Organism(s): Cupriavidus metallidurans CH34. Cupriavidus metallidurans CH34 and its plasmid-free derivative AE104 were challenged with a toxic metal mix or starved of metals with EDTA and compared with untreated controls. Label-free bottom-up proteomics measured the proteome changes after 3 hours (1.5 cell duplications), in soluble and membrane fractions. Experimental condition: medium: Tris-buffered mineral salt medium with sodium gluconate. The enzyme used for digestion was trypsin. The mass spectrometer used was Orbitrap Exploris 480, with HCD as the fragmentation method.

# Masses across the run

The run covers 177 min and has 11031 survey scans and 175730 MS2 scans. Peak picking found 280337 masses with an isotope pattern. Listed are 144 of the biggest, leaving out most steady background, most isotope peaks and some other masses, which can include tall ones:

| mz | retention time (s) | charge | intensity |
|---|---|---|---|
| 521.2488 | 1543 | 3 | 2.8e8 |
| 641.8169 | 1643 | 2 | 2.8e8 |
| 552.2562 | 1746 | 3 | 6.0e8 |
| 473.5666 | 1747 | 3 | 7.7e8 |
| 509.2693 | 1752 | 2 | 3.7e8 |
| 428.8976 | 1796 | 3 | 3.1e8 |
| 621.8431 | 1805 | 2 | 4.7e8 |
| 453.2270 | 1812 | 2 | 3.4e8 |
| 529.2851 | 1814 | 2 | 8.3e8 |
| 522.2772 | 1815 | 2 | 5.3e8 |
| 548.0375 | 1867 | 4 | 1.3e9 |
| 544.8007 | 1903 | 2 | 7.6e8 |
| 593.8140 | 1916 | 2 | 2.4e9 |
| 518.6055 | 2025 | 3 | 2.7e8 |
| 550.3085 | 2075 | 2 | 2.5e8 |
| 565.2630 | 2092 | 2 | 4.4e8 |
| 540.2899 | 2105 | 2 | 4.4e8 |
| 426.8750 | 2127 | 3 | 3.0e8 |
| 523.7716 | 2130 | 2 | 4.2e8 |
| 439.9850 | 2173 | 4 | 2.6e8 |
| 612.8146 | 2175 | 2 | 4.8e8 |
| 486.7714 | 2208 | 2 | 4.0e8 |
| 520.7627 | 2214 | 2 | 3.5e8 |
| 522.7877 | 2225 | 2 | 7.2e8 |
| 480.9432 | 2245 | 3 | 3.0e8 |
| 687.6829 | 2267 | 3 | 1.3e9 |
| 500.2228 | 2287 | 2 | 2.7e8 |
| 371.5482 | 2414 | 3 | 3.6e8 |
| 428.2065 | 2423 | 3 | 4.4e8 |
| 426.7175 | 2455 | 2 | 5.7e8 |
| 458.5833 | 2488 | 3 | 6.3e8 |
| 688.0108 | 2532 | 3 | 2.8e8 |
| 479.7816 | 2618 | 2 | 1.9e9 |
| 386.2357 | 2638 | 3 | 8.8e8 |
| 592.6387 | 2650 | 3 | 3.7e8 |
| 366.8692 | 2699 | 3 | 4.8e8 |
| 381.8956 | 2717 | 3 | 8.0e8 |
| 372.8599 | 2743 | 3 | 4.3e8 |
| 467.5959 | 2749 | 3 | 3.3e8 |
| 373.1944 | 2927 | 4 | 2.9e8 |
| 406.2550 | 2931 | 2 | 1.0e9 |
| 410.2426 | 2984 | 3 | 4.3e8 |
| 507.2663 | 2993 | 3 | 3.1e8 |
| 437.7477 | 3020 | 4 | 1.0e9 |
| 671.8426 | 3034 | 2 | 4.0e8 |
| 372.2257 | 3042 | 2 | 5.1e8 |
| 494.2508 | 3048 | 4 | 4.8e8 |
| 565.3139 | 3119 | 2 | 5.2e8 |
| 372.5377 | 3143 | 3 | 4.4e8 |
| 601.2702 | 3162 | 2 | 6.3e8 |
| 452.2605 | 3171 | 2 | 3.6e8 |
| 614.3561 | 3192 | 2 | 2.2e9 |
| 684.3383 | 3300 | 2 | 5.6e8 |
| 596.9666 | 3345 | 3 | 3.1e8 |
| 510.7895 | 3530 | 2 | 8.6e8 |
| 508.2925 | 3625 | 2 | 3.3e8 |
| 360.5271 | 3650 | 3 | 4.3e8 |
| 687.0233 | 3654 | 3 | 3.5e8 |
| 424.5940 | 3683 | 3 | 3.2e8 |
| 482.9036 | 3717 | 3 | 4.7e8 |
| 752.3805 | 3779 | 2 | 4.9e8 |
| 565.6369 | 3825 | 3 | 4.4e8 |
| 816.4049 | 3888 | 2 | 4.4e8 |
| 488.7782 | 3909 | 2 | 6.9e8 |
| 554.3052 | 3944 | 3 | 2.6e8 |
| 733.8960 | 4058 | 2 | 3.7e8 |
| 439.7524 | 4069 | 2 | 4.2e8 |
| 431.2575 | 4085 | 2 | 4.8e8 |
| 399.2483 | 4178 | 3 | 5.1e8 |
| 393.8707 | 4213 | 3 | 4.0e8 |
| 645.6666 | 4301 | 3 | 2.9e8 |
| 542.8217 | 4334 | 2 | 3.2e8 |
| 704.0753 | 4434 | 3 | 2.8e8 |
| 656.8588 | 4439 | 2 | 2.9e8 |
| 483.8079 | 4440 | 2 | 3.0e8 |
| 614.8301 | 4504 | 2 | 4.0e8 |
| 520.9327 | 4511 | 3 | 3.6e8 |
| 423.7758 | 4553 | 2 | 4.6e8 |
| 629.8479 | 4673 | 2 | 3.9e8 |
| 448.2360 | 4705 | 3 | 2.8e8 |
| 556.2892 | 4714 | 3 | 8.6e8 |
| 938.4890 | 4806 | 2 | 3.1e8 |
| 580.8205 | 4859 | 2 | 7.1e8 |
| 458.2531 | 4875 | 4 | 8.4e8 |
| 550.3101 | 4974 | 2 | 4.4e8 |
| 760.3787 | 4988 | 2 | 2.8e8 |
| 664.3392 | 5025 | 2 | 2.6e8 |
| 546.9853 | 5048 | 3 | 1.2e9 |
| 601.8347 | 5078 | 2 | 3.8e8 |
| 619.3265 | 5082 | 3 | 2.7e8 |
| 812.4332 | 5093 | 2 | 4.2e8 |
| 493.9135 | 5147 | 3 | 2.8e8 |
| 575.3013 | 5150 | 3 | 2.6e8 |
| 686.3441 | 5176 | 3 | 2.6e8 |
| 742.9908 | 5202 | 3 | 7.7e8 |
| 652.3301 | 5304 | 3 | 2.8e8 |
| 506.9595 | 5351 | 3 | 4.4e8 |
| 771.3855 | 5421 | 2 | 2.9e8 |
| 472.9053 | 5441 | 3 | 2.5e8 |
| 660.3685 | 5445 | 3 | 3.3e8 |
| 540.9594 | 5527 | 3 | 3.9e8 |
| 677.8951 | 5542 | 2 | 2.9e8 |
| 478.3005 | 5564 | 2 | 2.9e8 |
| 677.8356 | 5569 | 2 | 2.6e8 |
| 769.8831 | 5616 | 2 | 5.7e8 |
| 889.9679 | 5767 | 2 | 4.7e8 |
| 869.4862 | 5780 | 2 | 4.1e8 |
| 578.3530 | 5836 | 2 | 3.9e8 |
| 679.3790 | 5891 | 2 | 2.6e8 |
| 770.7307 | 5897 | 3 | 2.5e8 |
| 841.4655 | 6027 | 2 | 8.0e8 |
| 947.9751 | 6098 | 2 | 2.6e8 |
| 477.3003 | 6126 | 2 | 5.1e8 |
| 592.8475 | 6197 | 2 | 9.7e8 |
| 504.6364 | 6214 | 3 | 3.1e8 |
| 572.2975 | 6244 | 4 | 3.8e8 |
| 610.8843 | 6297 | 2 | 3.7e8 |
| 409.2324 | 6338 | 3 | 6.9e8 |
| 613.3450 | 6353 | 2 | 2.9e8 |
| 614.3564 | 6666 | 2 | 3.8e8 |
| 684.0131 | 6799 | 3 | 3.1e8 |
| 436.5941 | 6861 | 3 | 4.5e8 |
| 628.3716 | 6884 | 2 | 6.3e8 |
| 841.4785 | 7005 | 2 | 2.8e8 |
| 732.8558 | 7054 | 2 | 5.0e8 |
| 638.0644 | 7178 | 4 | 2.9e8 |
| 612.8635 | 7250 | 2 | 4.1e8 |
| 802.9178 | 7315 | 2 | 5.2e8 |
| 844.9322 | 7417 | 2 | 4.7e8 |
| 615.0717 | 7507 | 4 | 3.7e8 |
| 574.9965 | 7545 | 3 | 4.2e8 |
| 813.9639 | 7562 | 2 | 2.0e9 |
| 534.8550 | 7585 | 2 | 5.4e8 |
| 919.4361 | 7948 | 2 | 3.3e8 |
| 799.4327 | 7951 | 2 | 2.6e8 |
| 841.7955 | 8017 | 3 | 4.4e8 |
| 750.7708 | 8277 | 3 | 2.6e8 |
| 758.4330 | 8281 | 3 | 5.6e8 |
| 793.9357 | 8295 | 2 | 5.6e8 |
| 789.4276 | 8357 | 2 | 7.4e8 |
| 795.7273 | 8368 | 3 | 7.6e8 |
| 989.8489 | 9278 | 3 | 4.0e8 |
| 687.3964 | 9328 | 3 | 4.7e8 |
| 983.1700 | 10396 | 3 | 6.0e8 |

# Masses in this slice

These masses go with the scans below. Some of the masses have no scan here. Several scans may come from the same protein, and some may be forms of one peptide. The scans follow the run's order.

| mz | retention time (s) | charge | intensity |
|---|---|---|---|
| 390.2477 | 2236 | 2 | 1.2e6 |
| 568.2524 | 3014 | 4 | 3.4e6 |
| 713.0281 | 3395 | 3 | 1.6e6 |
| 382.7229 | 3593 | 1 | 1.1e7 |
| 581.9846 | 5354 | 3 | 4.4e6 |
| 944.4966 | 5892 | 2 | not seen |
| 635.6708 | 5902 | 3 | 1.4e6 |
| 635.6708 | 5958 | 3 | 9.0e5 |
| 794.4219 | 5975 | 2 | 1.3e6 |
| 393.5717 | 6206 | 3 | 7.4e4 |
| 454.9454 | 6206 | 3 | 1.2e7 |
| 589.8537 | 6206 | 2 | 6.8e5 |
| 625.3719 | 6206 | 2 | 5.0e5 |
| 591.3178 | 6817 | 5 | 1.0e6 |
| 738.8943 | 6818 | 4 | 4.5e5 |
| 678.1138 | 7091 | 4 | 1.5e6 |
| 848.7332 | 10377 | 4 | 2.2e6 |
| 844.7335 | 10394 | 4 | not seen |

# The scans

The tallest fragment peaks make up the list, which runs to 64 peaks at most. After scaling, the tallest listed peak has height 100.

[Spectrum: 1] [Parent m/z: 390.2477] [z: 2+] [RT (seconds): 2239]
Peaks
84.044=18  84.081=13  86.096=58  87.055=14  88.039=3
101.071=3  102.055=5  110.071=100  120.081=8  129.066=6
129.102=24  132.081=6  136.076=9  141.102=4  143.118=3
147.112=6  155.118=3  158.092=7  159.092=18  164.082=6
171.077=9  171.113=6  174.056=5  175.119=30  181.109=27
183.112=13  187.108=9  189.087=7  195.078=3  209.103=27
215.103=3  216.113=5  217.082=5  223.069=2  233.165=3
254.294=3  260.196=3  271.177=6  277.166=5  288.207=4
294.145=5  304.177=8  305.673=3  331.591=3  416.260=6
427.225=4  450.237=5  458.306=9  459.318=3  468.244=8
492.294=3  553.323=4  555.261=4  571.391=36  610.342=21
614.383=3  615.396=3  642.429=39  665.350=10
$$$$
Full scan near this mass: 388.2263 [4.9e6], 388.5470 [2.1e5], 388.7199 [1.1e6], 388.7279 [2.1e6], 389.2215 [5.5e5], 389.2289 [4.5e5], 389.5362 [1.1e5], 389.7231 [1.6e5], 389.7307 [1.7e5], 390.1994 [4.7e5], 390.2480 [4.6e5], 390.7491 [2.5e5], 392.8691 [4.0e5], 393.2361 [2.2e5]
Matched peaks:
imm. H 110.071
imm. L/I 86.096
y6 642.429
y5 571.391
y1 175.119
b2 209.103
a2 181.109
y4 458.306
b3-H2O 304.177
y1-NH3 158.092
internal LG 171.113
y2-NH3 271.177
y2 288.207
b5 492.294
internal LG-CO 143.118
Peptide call: HALGILR - good
Protein: Glycine--tRNA ligase beta subunit (glyS, Q1LR94)

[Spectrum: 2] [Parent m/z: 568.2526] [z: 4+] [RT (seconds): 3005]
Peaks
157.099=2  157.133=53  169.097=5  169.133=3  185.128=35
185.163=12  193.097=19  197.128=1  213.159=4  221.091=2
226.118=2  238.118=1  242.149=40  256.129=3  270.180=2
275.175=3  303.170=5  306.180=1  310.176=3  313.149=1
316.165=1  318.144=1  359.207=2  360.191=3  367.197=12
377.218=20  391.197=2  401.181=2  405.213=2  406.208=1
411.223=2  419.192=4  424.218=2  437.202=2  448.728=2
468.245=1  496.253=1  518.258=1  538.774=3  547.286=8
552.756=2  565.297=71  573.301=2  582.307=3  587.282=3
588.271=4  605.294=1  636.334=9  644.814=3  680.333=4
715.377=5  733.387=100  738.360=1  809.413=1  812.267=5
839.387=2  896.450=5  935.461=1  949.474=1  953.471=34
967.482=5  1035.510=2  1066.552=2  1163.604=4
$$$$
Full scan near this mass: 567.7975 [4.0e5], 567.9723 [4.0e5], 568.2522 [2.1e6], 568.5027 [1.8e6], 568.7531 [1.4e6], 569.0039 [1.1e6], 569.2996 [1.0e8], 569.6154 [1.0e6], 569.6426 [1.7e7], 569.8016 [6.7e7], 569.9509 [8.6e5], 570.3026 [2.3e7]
Matched peaks:
b7 812.267
y11++ 680.333
y9++ 588.271
y10++ 644.814
y8++ 552.756
Peptide call: HDDEAEDVALAC[Carbamidomethyl]SEHYRPR - good
Protein: Glycine--tRNA ligase beta subunit (glyS, Q1LR94)

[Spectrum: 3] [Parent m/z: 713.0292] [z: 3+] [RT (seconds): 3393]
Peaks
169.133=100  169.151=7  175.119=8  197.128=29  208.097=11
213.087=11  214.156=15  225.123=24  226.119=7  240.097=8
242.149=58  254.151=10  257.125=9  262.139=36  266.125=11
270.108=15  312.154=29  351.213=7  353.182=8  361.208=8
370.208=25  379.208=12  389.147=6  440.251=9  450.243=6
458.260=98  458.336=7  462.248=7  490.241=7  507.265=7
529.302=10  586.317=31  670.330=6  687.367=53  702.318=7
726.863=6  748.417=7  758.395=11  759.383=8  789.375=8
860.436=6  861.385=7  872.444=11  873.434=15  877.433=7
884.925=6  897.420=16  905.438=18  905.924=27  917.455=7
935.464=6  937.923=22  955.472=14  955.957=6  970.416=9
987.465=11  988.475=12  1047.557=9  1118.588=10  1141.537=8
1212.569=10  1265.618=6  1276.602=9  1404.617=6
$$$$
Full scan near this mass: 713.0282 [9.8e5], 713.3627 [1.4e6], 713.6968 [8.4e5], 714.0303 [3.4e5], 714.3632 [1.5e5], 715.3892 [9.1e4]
Matched peaks:
internal PV-CO 169.133
y4 458.260
b2 242.149
y7 687.367
y2 262.139
y6 586.317
internal PV 197.128
internal PVD 312.154
b3 370.208
b2-NH3 225.123
a2 214.156
internal IAGH 379.208
internal AGH 266.125
y9 872.444
y8 758.395
b20-NH3++ 987.465
b11 1118.588
y5 529.302
internal QQ 257.125
y4-H2O 440.251
b10 1047.557
y3 361.208
b3-NH3 353.182
b7 748.417
internal GAP 226.119
b12 1265.618
y7-NH3 670.330
Peptide call: LQQIAGHLADAM[Oxidation]NATGAPVDK - firm
Protein: Glycine--tRNA ligase beta subunit (glyS, Q1LR94)

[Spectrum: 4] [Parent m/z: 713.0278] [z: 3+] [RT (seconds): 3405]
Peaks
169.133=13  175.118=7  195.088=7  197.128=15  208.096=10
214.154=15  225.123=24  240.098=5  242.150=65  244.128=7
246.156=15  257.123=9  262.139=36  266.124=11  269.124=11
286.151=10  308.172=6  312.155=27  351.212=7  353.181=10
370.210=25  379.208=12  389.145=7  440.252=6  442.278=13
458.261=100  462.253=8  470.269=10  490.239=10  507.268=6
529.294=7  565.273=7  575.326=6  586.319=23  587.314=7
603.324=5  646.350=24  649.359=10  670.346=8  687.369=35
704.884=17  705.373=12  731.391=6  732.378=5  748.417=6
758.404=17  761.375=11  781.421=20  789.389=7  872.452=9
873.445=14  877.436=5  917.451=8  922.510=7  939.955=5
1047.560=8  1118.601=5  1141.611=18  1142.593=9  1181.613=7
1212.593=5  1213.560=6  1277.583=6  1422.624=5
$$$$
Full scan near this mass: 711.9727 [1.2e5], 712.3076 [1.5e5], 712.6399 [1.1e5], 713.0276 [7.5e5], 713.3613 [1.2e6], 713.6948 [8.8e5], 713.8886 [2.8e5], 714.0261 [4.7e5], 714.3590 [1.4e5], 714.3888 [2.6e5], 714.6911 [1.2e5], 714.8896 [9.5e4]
Same precursor as scan 3 and at about the same time. The peaks in common include that scan's b11, y2, y4, y5, y6, y7, y8 and y9.
Matched peaks:
y4 458.261
b2 242.150
y2 262.139
y7 687.369
internal PVD 312.155
b3 370.210
b2-NH3 225.123
y6 586.319
y8 758.404
a2 214.154
internal PV 197.128
internal PV-CO 169.133
internal IAGH 379.208
internal AGH 266.124
b3-NH3 353.181
internal QQ 257.123
y9 872.452
b10 1047.560
y7-NH3 670.346
y5 529.294
y2-H2O 244.128
internal GH 195.088
internal GHL 308.172
y4-H2O 440.252
b7 748.417
b7-NH3 731.391
b11 1118.601
y13-CH4SO 1212.593
y19-NH3++ 939.955
Peptide call: LQQIAGHLADAM[Oxidation]NATGAPVDK - firm
Protein: Glycine--tRNA ligase beta subunit (glyS, Q1LR94)

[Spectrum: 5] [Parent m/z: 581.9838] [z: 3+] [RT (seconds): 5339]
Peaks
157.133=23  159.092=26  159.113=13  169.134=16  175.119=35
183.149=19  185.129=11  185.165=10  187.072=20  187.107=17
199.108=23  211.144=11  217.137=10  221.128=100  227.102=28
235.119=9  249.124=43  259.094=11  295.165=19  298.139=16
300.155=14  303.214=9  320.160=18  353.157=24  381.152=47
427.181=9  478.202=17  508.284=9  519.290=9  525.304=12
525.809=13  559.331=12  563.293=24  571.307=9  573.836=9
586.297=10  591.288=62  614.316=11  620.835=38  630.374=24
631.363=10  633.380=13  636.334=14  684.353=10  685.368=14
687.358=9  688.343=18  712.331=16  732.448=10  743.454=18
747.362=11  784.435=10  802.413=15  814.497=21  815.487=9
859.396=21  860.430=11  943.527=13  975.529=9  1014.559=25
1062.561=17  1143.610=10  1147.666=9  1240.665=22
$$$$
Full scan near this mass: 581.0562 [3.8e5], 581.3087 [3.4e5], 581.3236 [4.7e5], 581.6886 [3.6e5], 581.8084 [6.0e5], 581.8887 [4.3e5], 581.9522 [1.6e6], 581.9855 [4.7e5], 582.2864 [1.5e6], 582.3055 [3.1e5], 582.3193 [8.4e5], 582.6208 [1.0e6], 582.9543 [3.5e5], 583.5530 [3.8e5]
Matched peaks:
a2 221.128
b2 249.124
y12++ 620.835
y1 175.119
y6 630.374
y12 1240.665
b3 320.160
y7 743.454
internal PEA 298.139
y9 943.527
y5 559.331
y11 1143.610
y2 303.214
internal PEAE 427.181
Peptide call: TFAALPEAEALAAANKR - firm
Protein: Glycine--tRNA ligase beta subunit (glyS, Q1LR94)
Probably mixed in: GGEHPIPPKEEMFYL, charge 3, m/z 581.95; its peaks: y2 295.165, b4 381.152, b5 478.202, b6 591.288, b7 688.343

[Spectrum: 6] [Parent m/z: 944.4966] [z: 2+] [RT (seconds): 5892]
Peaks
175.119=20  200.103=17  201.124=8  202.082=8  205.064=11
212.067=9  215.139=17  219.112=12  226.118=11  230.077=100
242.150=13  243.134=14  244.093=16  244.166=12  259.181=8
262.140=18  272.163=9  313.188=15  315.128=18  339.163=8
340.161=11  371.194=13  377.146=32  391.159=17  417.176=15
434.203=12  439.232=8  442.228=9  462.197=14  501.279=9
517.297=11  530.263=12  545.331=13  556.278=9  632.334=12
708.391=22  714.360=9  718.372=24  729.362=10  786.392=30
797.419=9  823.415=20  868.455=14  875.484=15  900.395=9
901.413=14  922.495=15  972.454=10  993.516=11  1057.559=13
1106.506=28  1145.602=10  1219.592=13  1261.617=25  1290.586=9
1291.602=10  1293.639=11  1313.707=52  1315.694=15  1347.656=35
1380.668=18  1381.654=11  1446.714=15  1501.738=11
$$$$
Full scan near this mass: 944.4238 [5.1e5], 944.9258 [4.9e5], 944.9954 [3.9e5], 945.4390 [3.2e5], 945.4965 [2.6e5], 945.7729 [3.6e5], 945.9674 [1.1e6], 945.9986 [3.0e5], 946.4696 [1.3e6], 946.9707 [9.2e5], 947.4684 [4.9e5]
Matched peaks:
y14 1313.707
y2 262.140
b4 391.159
y9 875.484
b5 462.197
a5 434.203
b2 219.112
y5 517.297
y12 1145.602
Peptide call: FAGDALPAGNVSTAVALADK - good
Protein: Glycine--tRNA ligase beta subunit (glyS, Q1LR94)
Probably mixed in: DNFMSGDQAVDYGLIDK, charge 2, m/z 944.43; its peaks: b2 230.077, b3 377.146, y5 545.331, y6 708.391, y7 823.415, y9 993.516, y13 1380.668

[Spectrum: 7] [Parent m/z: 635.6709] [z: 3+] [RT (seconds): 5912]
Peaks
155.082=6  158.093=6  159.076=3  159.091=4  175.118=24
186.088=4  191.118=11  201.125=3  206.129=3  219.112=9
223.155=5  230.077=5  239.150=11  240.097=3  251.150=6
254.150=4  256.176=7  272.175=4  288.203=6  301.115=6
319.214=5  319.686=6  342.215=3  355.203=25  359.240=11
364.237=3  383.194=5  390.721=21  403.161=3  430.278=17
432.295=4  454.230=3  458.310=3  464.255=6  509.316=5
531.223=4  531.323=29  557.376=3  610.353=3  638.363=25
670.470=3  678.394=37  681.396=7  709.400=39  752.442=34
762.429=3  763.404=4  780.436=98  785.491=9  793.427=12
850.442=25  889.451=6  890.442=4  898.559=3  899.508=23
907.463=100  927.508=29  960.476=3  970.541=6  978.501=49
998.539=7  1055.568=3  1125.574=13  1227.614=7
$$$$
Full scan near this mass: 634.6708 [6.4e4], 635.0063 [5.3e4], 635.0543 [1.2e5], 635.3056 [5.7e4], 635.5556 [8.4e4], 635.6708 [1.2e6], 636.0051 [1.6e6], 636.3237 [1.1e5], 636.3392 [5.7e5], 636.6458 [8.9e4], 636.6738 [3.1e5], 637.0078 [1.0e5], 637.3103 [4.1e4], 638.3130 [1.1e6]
Matched peaks:
y9 907.463
b8 780.436
y10 978.501
b7 709.400
y6 678.394
a8 752.442
y5 531.323
b9 927.508
y8 850.442
b7++ 355.203
b6 638.363
y1 175.118
a9 899.508
b8++ 390.721
y4 430.278
y11 1125.574
y7 793.427
internal AF-CO 191.118
b2-NH3 239.150
y3 359.240
internal AF 219.112
b10 998.539
b2 256.176
b13 1227.614
b6++ 319.686
internal AGGD 301.115
y1-NH3 158.093
a10 970.541
y9-H2O 889.451
b9++ 464.255
internal PG 155.082
y2 288.203
internal GGD 230.077
b5 509.316
internal PGVE 383.194
internal PGV 254.150
internal AGG 186.088
y9-NH3 890.442
b8-NH3 763.404
b8-H2O 762.429
b11 1055.568
y3-NH3 342.215
y9++ 454.230
Peptide call: VRPGVEAAFAGGDFTAALR - firm
Protein: Glycine--tRNA ligase beta subunit (glyS, Q1LR94)

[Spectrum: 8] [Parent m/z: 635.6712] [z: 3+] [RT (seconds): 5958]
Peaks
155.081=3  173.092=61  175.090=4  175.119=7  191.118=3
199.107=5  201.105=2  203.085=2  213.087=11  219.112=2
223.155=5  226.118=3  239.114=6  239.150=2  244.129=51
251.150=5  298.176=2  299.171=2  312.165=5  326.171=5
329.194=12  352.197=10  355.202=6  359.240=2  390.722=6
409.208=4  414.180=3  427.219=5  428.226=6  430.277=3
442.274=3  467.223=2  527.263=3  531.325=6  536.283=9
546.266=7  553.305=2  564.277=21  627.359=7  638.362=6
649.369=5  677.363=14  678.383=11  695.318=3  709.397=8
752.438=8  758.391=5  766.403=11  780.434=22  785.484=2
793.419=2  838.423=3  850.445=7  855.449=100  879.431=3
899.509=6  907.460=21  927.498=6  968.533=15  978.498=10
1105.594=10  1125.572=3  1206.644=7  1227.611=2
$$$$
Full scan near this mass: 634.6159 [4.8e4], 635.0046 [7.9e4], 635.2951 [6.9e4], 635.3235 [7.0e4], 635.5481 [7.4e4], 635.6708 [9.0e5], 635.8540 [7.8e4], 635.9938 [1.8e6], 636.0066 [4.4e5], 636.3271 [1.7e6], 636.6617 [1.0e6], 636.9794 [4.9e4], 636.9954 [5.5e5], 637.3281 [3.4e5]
The same precursor as scan 7. The peaks in common include scan 7's y3, y4, y5, y7, y8, y9, y10 and y11.
Matched peaks:
b8 780.434
y9 907.460
y10 978.498
b7 709.397
a8 752.438
y1 175.119
y8 850.445
b9 927.498
b7++ 355.202
a9 899.509
y5 531.325
b6 638.362
b8++ 390.722
y4 430.277
y11 1125.572
b2-NH3 239.150
y3 359.240
b13 1227.611
y7 793.419
Peptide call: VRPGVEAAFAGGDFTAALR - firm
Protein: Glycine--tRNA ligase beta subunit (glyS, Q1LR94)
Probably mixed in: TAAMPDITHIPMGQIPGR, charge 3, m/z 635.99; its peaks: b2 173.092, b3 244.129, y3 329.194, y4 442.274, y6 627.359, y8 855.449, y9 968.533, y10 1105.594, y11 1206.644

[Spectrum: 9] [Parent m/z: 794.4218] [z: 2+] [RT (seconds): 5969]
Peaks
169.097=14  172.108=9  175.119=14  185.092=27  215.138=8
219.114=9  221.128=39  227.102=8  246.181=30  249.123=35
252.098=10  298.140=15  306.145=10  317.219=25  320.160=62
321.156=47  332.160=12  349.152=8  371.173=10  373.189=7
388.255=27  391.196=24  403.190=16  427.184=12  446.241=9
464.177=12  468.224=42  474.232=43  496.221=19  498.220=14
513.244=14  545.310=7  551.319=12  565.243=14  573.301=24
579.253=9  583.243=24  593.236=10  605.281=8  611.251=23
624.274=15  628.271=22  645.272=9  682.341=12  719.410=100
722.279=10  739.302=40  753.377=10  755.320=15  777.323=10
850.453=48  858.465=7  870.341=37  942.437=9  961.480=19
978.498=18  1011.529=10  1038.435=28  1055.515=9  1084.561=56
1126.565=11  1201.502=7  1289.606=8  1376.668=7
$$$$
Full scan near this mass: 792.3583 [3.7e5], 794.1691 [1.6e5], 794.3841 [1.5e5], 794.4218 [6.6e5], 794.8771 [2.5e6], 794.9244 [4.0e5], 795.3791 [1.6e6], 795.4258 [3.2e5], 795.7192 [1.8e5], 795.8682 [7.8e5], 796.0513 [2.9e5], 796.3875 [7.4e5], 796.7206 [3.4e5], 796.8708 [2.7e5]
Compared with scan 5, the neutral mass is about 156.10 Da lighter. Recurring here: scan 5's b2 and b3. Moved by the same mass: that scan's y12 to 1084.561 (y11 here).
Matched peaks:
b3 320.160
y11 1084.561
a2 221.128
b2 249.123
b4 391.196
b4-H2O 373.189
y9 858.465
Peptide call: TFAALPEAEALAAANK - good
Protein: Glycine--tRNA ligase beta subunit (glyS, Q1LR94)

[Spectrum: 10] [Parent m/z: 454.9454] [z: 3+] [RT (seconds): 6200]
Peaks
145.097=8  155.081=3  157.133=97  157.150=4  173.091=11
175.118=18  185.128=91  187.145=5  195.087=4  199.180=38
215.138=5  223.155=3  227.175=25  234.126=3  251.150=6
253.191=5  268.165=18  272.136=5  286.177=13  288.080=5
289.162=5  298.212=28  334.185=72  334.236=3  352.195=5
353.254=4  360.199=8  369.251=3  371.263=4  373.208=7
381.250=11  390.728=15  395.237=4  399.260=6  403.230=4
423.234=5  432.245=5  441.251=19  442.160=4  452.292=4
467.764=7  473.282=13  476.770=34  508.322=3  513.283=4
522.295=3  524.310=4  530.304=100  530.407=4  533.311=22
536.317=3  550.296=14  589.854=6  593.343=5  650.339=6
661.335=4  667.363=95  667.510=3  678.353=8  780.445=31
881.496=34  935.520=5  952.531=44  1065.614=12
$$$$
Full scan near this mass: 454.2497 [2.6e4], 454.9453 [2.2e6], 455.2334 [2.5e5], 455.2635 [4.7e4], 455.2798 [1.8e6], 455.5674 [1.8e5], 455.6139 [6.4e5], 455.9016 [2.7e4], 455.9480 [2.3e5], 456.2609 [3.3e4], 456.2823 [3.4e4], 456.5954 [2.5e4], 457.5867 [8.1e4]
Matched peaks:
y5 530.304
a2 157.133
y6 667.363
b2 185.128
y6++ 334.185
y9 952.531
internal LL-CO 199.180
y8 881.496
y9++ 476.770
y7 780.445
b3 298.212
internal LL 227.175
y10++ 533.311
y8++ 441.251
y1 175.118
internal LAT-H2O 268.165
y7++ 390.728
internal LAT 286.177
y4 473.282
y10 1065.614
internal AT 173.091
y3 360.199
internal AT-CO 145.097
y9-H2O++ 467.764
internal LH 251.150
y11++ 589.854
y6-NH3 650.339
internal LLAT 399.260
internal TL-CO 187.145
internal ATLH 423.234
y2-NH3 272.136
y8-H2O++ 432.245
internal TL 215.138
internal TLH 352.195
y2 289.162
internal HG 195.087
y10-H2O++ 524.310
y5-NH3 513.283
internal ALLA 369.251
internal LH-CO 223.155
internal AT-H2O 155.081
Peptide call: LALLATLHGLANR - firm
Protein: Glycine--tRNA ligase beta subunit (glyS, Q1LR94)

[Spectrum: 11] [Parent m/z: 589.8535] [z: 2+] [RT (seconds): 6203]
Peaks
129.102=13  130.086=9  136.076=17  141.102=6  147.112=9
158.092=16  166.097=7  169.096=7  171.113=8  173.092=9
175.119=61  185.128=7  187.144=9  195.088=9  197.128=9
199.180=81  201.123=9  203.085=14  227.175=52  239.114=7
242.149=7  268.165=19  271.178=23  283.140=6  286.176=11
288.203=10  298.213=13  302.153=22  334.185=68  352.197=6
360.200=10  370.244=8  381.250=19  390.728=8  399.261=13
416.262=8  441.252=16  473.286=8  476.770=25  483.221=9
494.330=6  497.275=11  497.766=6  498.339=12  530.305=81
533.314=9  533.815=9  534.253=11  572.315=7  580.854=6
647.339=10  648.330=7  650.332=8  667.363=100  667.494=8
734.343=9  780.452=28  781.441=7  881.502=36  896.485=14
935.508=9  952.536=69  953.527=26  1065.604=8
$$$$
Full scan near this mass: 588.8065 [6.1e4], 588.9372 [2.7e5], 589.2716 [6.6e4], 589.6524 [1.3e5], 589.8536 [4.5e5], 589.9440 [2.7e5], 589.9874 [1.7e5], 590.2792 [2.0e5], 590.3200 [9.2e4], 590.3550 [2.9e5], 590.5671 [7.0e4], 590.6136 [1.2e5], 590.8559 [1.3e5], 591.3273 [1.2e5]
Relative to scan 10, the neutral mass is about 184.12 Da lighter. The two peak together, so the shorter may have broken off the longer in the ion source. Shared peaks include that scan's y7, y7++, y8, y8++, y9, y9++, y10 and y10++.
Matched peaks:
y6 667.363
y5 530.305
a2 199.180
y9 952.536
y6++ 334.185
y1 175.119
b2 227.175
y8 881.502
y7 780.452
y9++ 476.770
internal LAT-H2O 268.165
b4-H2O 381.250
y8++ 441.252
y1-NH3 158.092
b3 298.213
b4 399.261
internal LAT 286.176
y3 360.200
y10++ M+1 533.815
internal AT 173.092
y10++ 533.314
internal HG 195.088
y9-NH3 935.508
y6-NH3 650.332
internal GL 171.113
y7++ 390.728
y10 1065.604
y4 473.286
internal LA 185.128
internal GLA 242.149
b5-H2O 494.330
parent-H2O++ 580.854
internal TLH 352.197
Peptide call: LLATLHGLANR - firm
Protein: Glycine--tRNA ligase beta subunit (glyS, Q1LR94)

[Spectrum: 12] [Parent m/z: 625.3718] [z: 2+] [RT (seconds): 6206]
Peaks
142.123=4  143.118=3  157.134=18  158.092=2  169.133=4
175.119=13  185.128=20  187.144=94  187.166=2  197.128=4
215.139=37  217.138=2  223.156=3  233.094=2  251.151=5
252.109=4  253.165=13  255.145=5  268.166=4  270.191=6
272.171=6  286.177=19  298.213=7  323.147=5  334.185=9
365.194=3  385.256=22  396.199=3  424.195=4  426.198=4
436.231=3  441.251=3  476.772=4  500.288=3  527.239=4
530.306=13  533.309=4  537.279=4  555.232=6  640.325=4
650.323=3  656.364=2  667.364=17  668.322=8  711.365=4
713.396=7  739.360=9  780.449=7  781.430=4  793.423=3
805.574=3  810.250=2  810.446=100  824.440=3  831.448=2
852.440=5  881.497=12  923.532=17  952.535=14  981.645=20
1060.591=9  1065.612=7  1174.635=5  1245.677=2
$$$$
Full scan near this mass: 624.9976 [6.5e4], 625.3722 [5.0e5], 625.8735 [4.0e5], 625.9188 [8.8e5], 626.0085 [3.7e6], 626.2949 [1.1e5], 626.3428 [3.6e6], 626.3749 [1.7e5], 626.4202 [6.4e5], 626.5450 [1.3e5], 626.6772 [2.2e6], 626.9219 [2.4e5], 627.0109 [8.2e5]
Against scan 11, this peptide measures about 71.04 Da heavier. The two peak together, so the shorter may have broken off the longer in the ion source. The peaks in common include that scan's y6++, y7, y8, y8++, y9, y9++, y10 and y10++. Shifted by that mass: that scan's b2 to 298.213 (b3 here).
Matched peaks:
b2 185.128
internal LAT 286.177
a2 157.134
y6 667.364
y9 952.535
y1 175.119
y5 530.306
y8 881.497
y6++ 334.185
y10 1065.612
y7 780.449
b3 298.213
y10++ 533.309
internal LAT-H2O 268.166
y9++ 476.772
y8++ 441.251
y1-NH3 158.092
Peptide call: ALLATLHGLANR - firm
Protein: Glycine--tRNA ligase beta subunit (glyS, Q1LR94)

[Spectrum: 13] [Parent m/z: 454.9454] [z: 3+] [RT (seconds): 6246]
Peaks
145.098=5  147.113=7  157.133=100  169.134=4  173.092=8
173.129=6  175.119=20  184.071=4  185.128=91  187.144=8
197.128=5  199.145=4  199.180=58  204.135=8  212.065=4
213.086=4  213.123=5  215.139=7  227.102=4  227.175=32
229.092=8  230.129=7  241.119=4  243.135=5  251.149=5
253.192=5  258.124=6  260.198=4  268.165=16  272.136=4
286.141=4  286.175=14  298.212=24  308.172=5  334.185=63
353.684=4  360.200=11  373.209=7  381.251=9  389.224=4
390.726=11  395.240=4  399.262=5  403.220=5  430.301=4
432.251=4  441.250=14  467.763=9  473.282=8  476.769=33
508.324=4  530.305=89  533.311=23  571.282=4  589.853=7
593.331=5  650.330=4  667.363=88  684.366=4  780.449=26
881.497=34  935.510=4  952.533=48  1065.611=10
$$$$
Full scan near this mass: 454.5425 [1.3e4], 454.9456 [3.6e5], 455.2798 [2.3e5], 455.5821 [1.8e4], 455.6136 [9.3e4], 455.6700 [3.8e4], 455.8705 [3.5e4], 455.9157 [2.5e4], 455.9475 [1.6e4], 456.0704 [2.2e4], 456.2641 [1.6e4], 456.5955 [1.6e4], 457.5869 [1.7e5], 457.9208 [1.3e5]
Same precursor as scan 10. Recurring here: scan 10's y7++, y8, y8++, y9, y9++, y10, y10++ and y11++.
Matched peaks:
a2 157.133
b2 185.128
y5 530.305
y6 667.363
y6++ 334.185
internal LL-CO 199.180
y9 952.533
y8 881.497
y9++ 476.769
internal LL 227.175
y7 780.449
b3 298.212
y10++ 533.311
y1 175.119
internal LAT-H2O 268.165
internal LAT 286.175
y8++ 441.250
y7++ 390.726
y3 360.200
y10 1065.611
y9-H2O++ 467.763
internal TL-CO 187.144
y4 473.282
internal AT 173.092
y11++ 589.853
internal TL 215.139
internal AT-CO 145.098
internal LHG 308.172
internal LLAT 399.262
internal TL-H2O 197.128
internal LH 251.149
y9-NH3 935.510
y6-NH3 650.330
y2-NH3 272.136
Peptide call: LALLATLHGLANR - firm
Protein: Glycine--tRNA ligase beta subunit (glyS, Q1LR94)

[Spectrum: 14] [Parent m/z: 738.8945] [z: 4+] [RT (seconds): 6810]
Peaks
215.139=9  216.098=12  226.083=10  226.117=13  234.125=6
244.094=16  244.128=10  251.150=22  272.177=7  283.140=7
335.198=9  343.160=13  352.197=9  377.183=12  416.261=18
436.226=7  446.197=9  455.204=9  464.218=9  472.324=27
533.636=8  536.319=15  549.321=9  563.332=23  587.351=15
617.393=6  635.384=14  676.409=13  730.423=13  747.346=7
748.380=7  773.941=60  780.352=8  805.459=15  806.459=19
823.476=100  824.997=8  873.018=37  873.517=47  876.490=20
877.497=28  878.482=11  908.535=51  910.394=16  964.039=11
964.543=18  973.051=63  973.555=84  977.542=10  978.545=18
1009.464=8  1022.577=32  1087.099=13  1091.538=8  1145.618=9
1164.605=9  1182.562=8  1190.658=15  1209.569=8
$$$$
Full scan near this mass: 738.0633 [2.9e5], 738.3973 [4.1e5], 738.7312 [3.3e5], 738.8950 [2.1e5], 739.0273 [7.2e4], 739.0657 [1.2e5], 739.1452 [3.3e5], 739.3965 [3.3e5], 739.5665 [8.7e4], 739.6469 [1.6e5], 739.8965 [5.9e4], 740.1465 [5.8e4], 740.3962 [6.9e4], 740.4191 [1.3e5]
Matched peaks:
y14++ 823.476
y17++ M+1 973.555
y17++ 973.051
y13++ 773.941
y16++ 908.535
y15++ M+1 873.517
y15++ 873.018
y18++ 1022.577
y4 472.324
y17-NH3++ 964.543
internal NE 244.094
y10 1190.658
y5 587.351
y19++ 1087.099
b2-H2O 226.117
internal NEV 343.160
y12++ 730.423
internal TN 216.098
y17-H2O++ 964.039
b2 244.128
internal NE-H2O 226.083
b8++ 455.204
y14+++ 549.321
b4 464.218
b4-H2O 446.197
b7 780.352
b14++ 747.346
b3-H2O 283.140
Peptide call: DKGYTTNEVEAVVSLRPQQLHDILAR - firm
Protein: Glycine--tRNA ligase beta subunit (glyS, Q1LR94)
Probably mixed in: LHTIAVQDATGQTAELFGALR, charge 3, m/z 738.06; its peaks: b2 251.150, b3 352.197, y4 416.261, b5 536.319, y5 563.332, b6 635.384, y6 676.409, y7 805.459, y8 876.490, y9 977.542

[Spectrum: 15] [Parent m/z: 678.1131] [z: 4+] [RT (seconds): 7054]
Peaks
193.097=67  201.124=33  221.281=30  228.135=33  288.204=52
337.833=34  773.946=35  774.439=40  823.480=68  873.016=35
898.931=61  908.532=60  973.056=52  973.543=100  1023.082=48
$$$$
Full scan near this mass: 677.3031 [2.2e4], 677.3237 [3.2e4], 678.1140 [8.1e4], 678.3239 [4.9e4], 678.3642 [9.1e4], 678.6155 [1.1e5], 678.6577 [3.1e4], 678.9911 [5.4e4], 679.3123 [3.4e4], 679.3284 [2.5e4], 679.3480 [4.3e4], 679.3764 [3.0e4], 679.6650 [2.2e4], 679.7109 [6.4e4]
Compared with scan 14, the neutral mass is about 243.13 Da lighter. Recurring here: that scan's y13++, y14++, y15++, y16++ and y17++.
Matched peaks:
y14++ 823.480
a2 193.097
y16++ 908.532
y17++ 973.056
y13++ 773.946
y15++ 873.016
internal SL 201.124
Peptide call: GYTTNEVEAVVSLRPQQLHDILAR - tentative
Protein: Glycine--tRNA ligase beta subunit (glyS, Q1LR94), if the peptide is right

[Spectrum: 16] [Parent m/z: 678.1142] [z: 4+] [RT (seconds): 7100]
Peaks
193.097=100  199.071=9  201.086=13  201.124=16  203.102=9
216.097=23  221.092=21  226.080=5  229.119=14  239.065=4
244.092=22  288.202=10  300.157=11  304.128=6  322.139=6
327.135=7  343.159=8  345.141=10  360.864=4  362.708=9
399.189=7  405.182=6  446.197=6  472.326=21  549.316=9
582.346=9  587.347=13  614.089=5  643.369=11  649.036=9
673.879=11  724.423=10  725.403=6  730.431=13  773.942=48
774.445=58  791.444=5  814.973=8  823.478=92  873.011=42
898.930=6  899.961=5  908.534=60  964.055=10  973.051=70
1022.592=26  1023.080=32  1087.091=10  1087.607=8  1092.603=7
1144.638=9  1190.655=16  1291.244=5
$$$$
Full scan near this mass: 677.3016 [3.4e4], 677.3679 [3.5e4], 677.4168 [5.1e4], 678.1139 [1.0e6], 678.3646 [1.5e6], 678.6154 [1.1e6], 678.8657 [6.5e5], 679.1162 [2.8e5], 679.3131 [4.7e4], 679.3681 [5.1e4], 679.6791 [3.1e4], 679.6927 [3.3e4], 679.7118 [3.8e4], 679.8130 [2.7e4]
Relative to scan 14, the neutral mass is about 243.12 Da lighter. Shared peaks include that scan's y13++, y14++, y14+++, y15++, y16++, y17++, y18++ and y19++. Shifted by that mass: scan 14's b4 to 221.092 (b2 here).
Matched peaks:
a2 193.097
y14++ 823.478
y17++ 973.051
y16++ 908.534
y13++ M+1 774.445
y13++ 773.942
y15++ 873.011
y18++ 1022.592
internal TN 216.097
internal NE 244.092
y4 472.326
b2 221.092
y10 1190.655
internal SL 201.124
internal EV 229.119
y5 587.347
internal EA 201.086
y12++ 730.431
internal VEA 300.157
y11++ 673.879
internal TNE 345.141
y6 724.423
y19++ 1087.091
y17-H2O++ 964.055
internal TT 203.102
y17+++ 649.036
y14+++ 549.316
y6++ 362.708
y15+++ 582.346
y14-NH3++ 814.973
internal NEV 343.159
b3-H2O 304.128
b3 322.139
b4-H2O 405.182
internal NE-H2O 226.080
Peptide call: GYTTNEVEAVVSLRPQQLHDILAR - firm
Protein: Glycine--tRNA ligase beta subunit (glyS, Q1LR94)

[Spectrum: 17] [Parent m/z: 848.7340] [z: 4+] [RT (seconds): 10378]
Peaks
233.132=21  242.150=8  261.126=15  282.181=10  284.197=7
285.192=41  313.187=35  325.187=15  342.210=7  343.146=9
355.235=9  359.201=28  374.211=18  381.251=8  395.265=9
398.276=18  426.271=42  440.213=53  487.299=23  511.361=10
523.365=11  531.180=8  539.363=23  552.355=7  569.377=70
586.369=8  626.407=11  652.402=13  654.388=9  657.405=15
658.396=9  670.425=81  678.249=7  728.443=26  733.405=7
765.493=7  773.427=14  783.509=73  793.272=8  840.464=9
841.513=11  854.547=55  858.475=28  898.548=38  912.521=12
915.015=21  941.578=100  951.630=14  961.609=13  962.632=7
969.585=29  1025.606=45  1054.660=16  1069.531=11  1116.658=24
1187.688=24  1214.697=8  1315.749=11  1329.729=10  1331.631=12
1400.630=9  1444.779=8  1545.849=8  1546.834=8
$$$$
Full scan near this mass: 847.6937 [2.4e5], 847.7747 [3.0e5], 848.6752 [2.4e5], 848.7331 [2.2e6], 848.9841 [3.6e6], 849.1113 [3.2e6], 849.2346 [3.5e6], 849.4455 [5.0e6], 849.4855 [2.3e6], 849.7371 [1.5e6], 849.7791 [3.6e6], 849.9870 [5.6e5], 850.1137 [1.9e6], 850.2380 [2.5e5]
Matched peaks:
internal PLND 440.213
b9 1025.606
y9 898.548
internal KPS 313.187
y10 969.585
y3 359.201
y17++ 858.475
y7 728.443
y11 1116.658
y12 1187.688
y4 487.299
y18++ 915.015
a2 233.132
b3 374.211
y6 657.405
b2 261.126
internal PLN 325.187
y15++ 773.427
b9-CH4SO 961.609
b8 912.521
y13 1315.749
internal PLA 282.181
internal PLAL 395.265
internal IAAV 355.235
y14 1444.779
y15 1545.849
internal AGI 242.150
y5 586.369
internal LGL 284.197
Peptide call: M[Oxidation]LIEKPLALPLNDVLGLTEQAFAGIAAVKPSR - firm
Protein: Glycine--tRNA ligase beta subunit (glyS, Q1LR94)

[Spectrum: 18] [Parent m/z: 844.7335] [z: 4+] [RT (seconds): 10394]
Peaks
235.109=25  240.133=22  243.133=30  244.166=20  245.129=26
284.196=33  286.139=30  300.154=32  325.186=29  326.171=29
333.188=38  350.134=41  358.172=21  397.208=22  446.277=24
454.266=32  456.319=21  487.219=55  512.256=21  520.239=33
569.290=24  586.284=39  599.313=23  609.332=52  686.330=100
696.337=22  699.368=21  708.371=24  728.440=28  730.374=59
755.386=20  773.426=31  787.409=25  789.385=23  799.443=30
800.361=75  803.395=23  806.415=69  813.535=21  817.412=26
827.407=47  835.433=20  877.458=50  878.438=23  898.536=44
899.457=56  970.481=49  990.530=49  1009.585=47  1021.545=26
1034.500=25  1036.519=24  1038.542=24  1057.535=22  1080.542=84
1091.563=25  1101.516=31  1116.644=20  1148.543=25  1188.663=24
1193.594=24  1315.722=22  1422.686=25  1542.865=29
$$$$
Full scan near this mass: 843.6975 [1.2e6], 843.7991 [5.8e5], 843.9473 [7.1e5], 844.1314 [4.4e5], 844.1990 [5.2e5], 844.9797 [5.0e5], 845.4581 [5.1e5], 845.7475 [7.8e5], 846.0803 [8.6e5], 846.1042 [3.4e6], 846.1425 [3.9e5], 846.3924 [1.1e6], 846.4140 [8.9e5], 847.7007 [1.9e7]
Compared with scan 17, this peptide measures about 16.00 Da lighter. Shared peaks include scan 17's y7, y9, y11 and y15++. Shifted by that mass: that scan's b2 to 245.129, b9 to 1009.585.
Matched peaks:
b9 1009.585
y9 898.536
y15++ 773.426
y7 728.440
b2 245.129
b25-H2O++ 1315.722
y11 1116.644
Peptide call: MLIEKPLALPLNDVLGLTEQAFAGIAAVKPSR - tentative
Protein: Glycine--tRNA ligase beta subunit (glyS, Q1LR94), if the peptide is right

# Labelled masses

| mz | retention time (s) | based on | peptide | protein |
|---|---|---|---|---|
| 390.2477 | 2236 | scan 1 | HALGILR | glyS |
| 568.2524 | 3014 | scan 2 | HDDEAEDVALAC[Carbamidomethyl]SEHYRPR | glyS |
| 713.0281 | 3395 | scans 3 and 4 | LQQIAGHLADAM[Oxidation]NATGAPVDK | glyS |
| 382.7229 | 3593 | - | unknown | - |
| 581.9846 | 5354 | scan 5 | TFAALPEAEALAAANKR | glyS |
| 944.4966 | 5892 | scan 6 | FAGDALPAGNVSTAVALADK | glyS |
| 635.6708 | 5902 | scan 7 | VRPGVEAAFAGGDFTAALR | glyS |
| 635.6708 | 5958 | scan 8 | VRPGVEAAFAGGDFTAALR | glyS |
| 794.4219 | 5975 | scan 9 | TFAALPEAEALAAANK | glyS |
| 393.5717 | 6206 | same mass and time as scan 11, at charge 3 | LLATLHGLANR | glyS |
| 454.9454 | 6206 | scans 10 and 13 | LALLATLHGLANR | glyS |
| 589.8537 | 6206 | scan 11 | LLATLHGLANR | glyS |
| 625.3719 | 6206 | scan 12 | ALLATLHGLANR | glyS |
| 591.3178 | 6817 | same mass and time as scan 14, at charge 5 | DKGYTTNEVEAVVSLRPQQLHDILAR | glyS |
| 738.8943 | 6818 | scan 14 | DKGYTTNEVEAVVSLRPQQLHDILAR | glyS |
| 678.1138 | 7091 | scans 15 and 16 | GYTTNEVEAVVSLRPQQLHDILAR | glyS |
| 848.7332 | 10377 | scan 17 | M[Oxidation]LIEKPLALPLNDVLGLTEQAFAGIAAVKPSR | glyS |
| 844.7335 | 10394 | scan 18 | MLIEKPLALPLNDVLGLTEQAFAGIAAVKPSR (uncertain) | glyS, if the peptide is right |

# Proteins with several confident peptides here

- Scans 1, 2, 3, 4, 5, 6, 7, 8, 9, 10, 11, 12, 13, 14, 16 and 17: 13 peptides of Glycine--tRNA ligase beta subunit (glyS, Q1LR94). These scans cover residues 381-401, 437-475, 501-539, 556-581, 587-603, 638-656 and 686-698 of its 707 residues. Scans 15 and 18 may belong here too.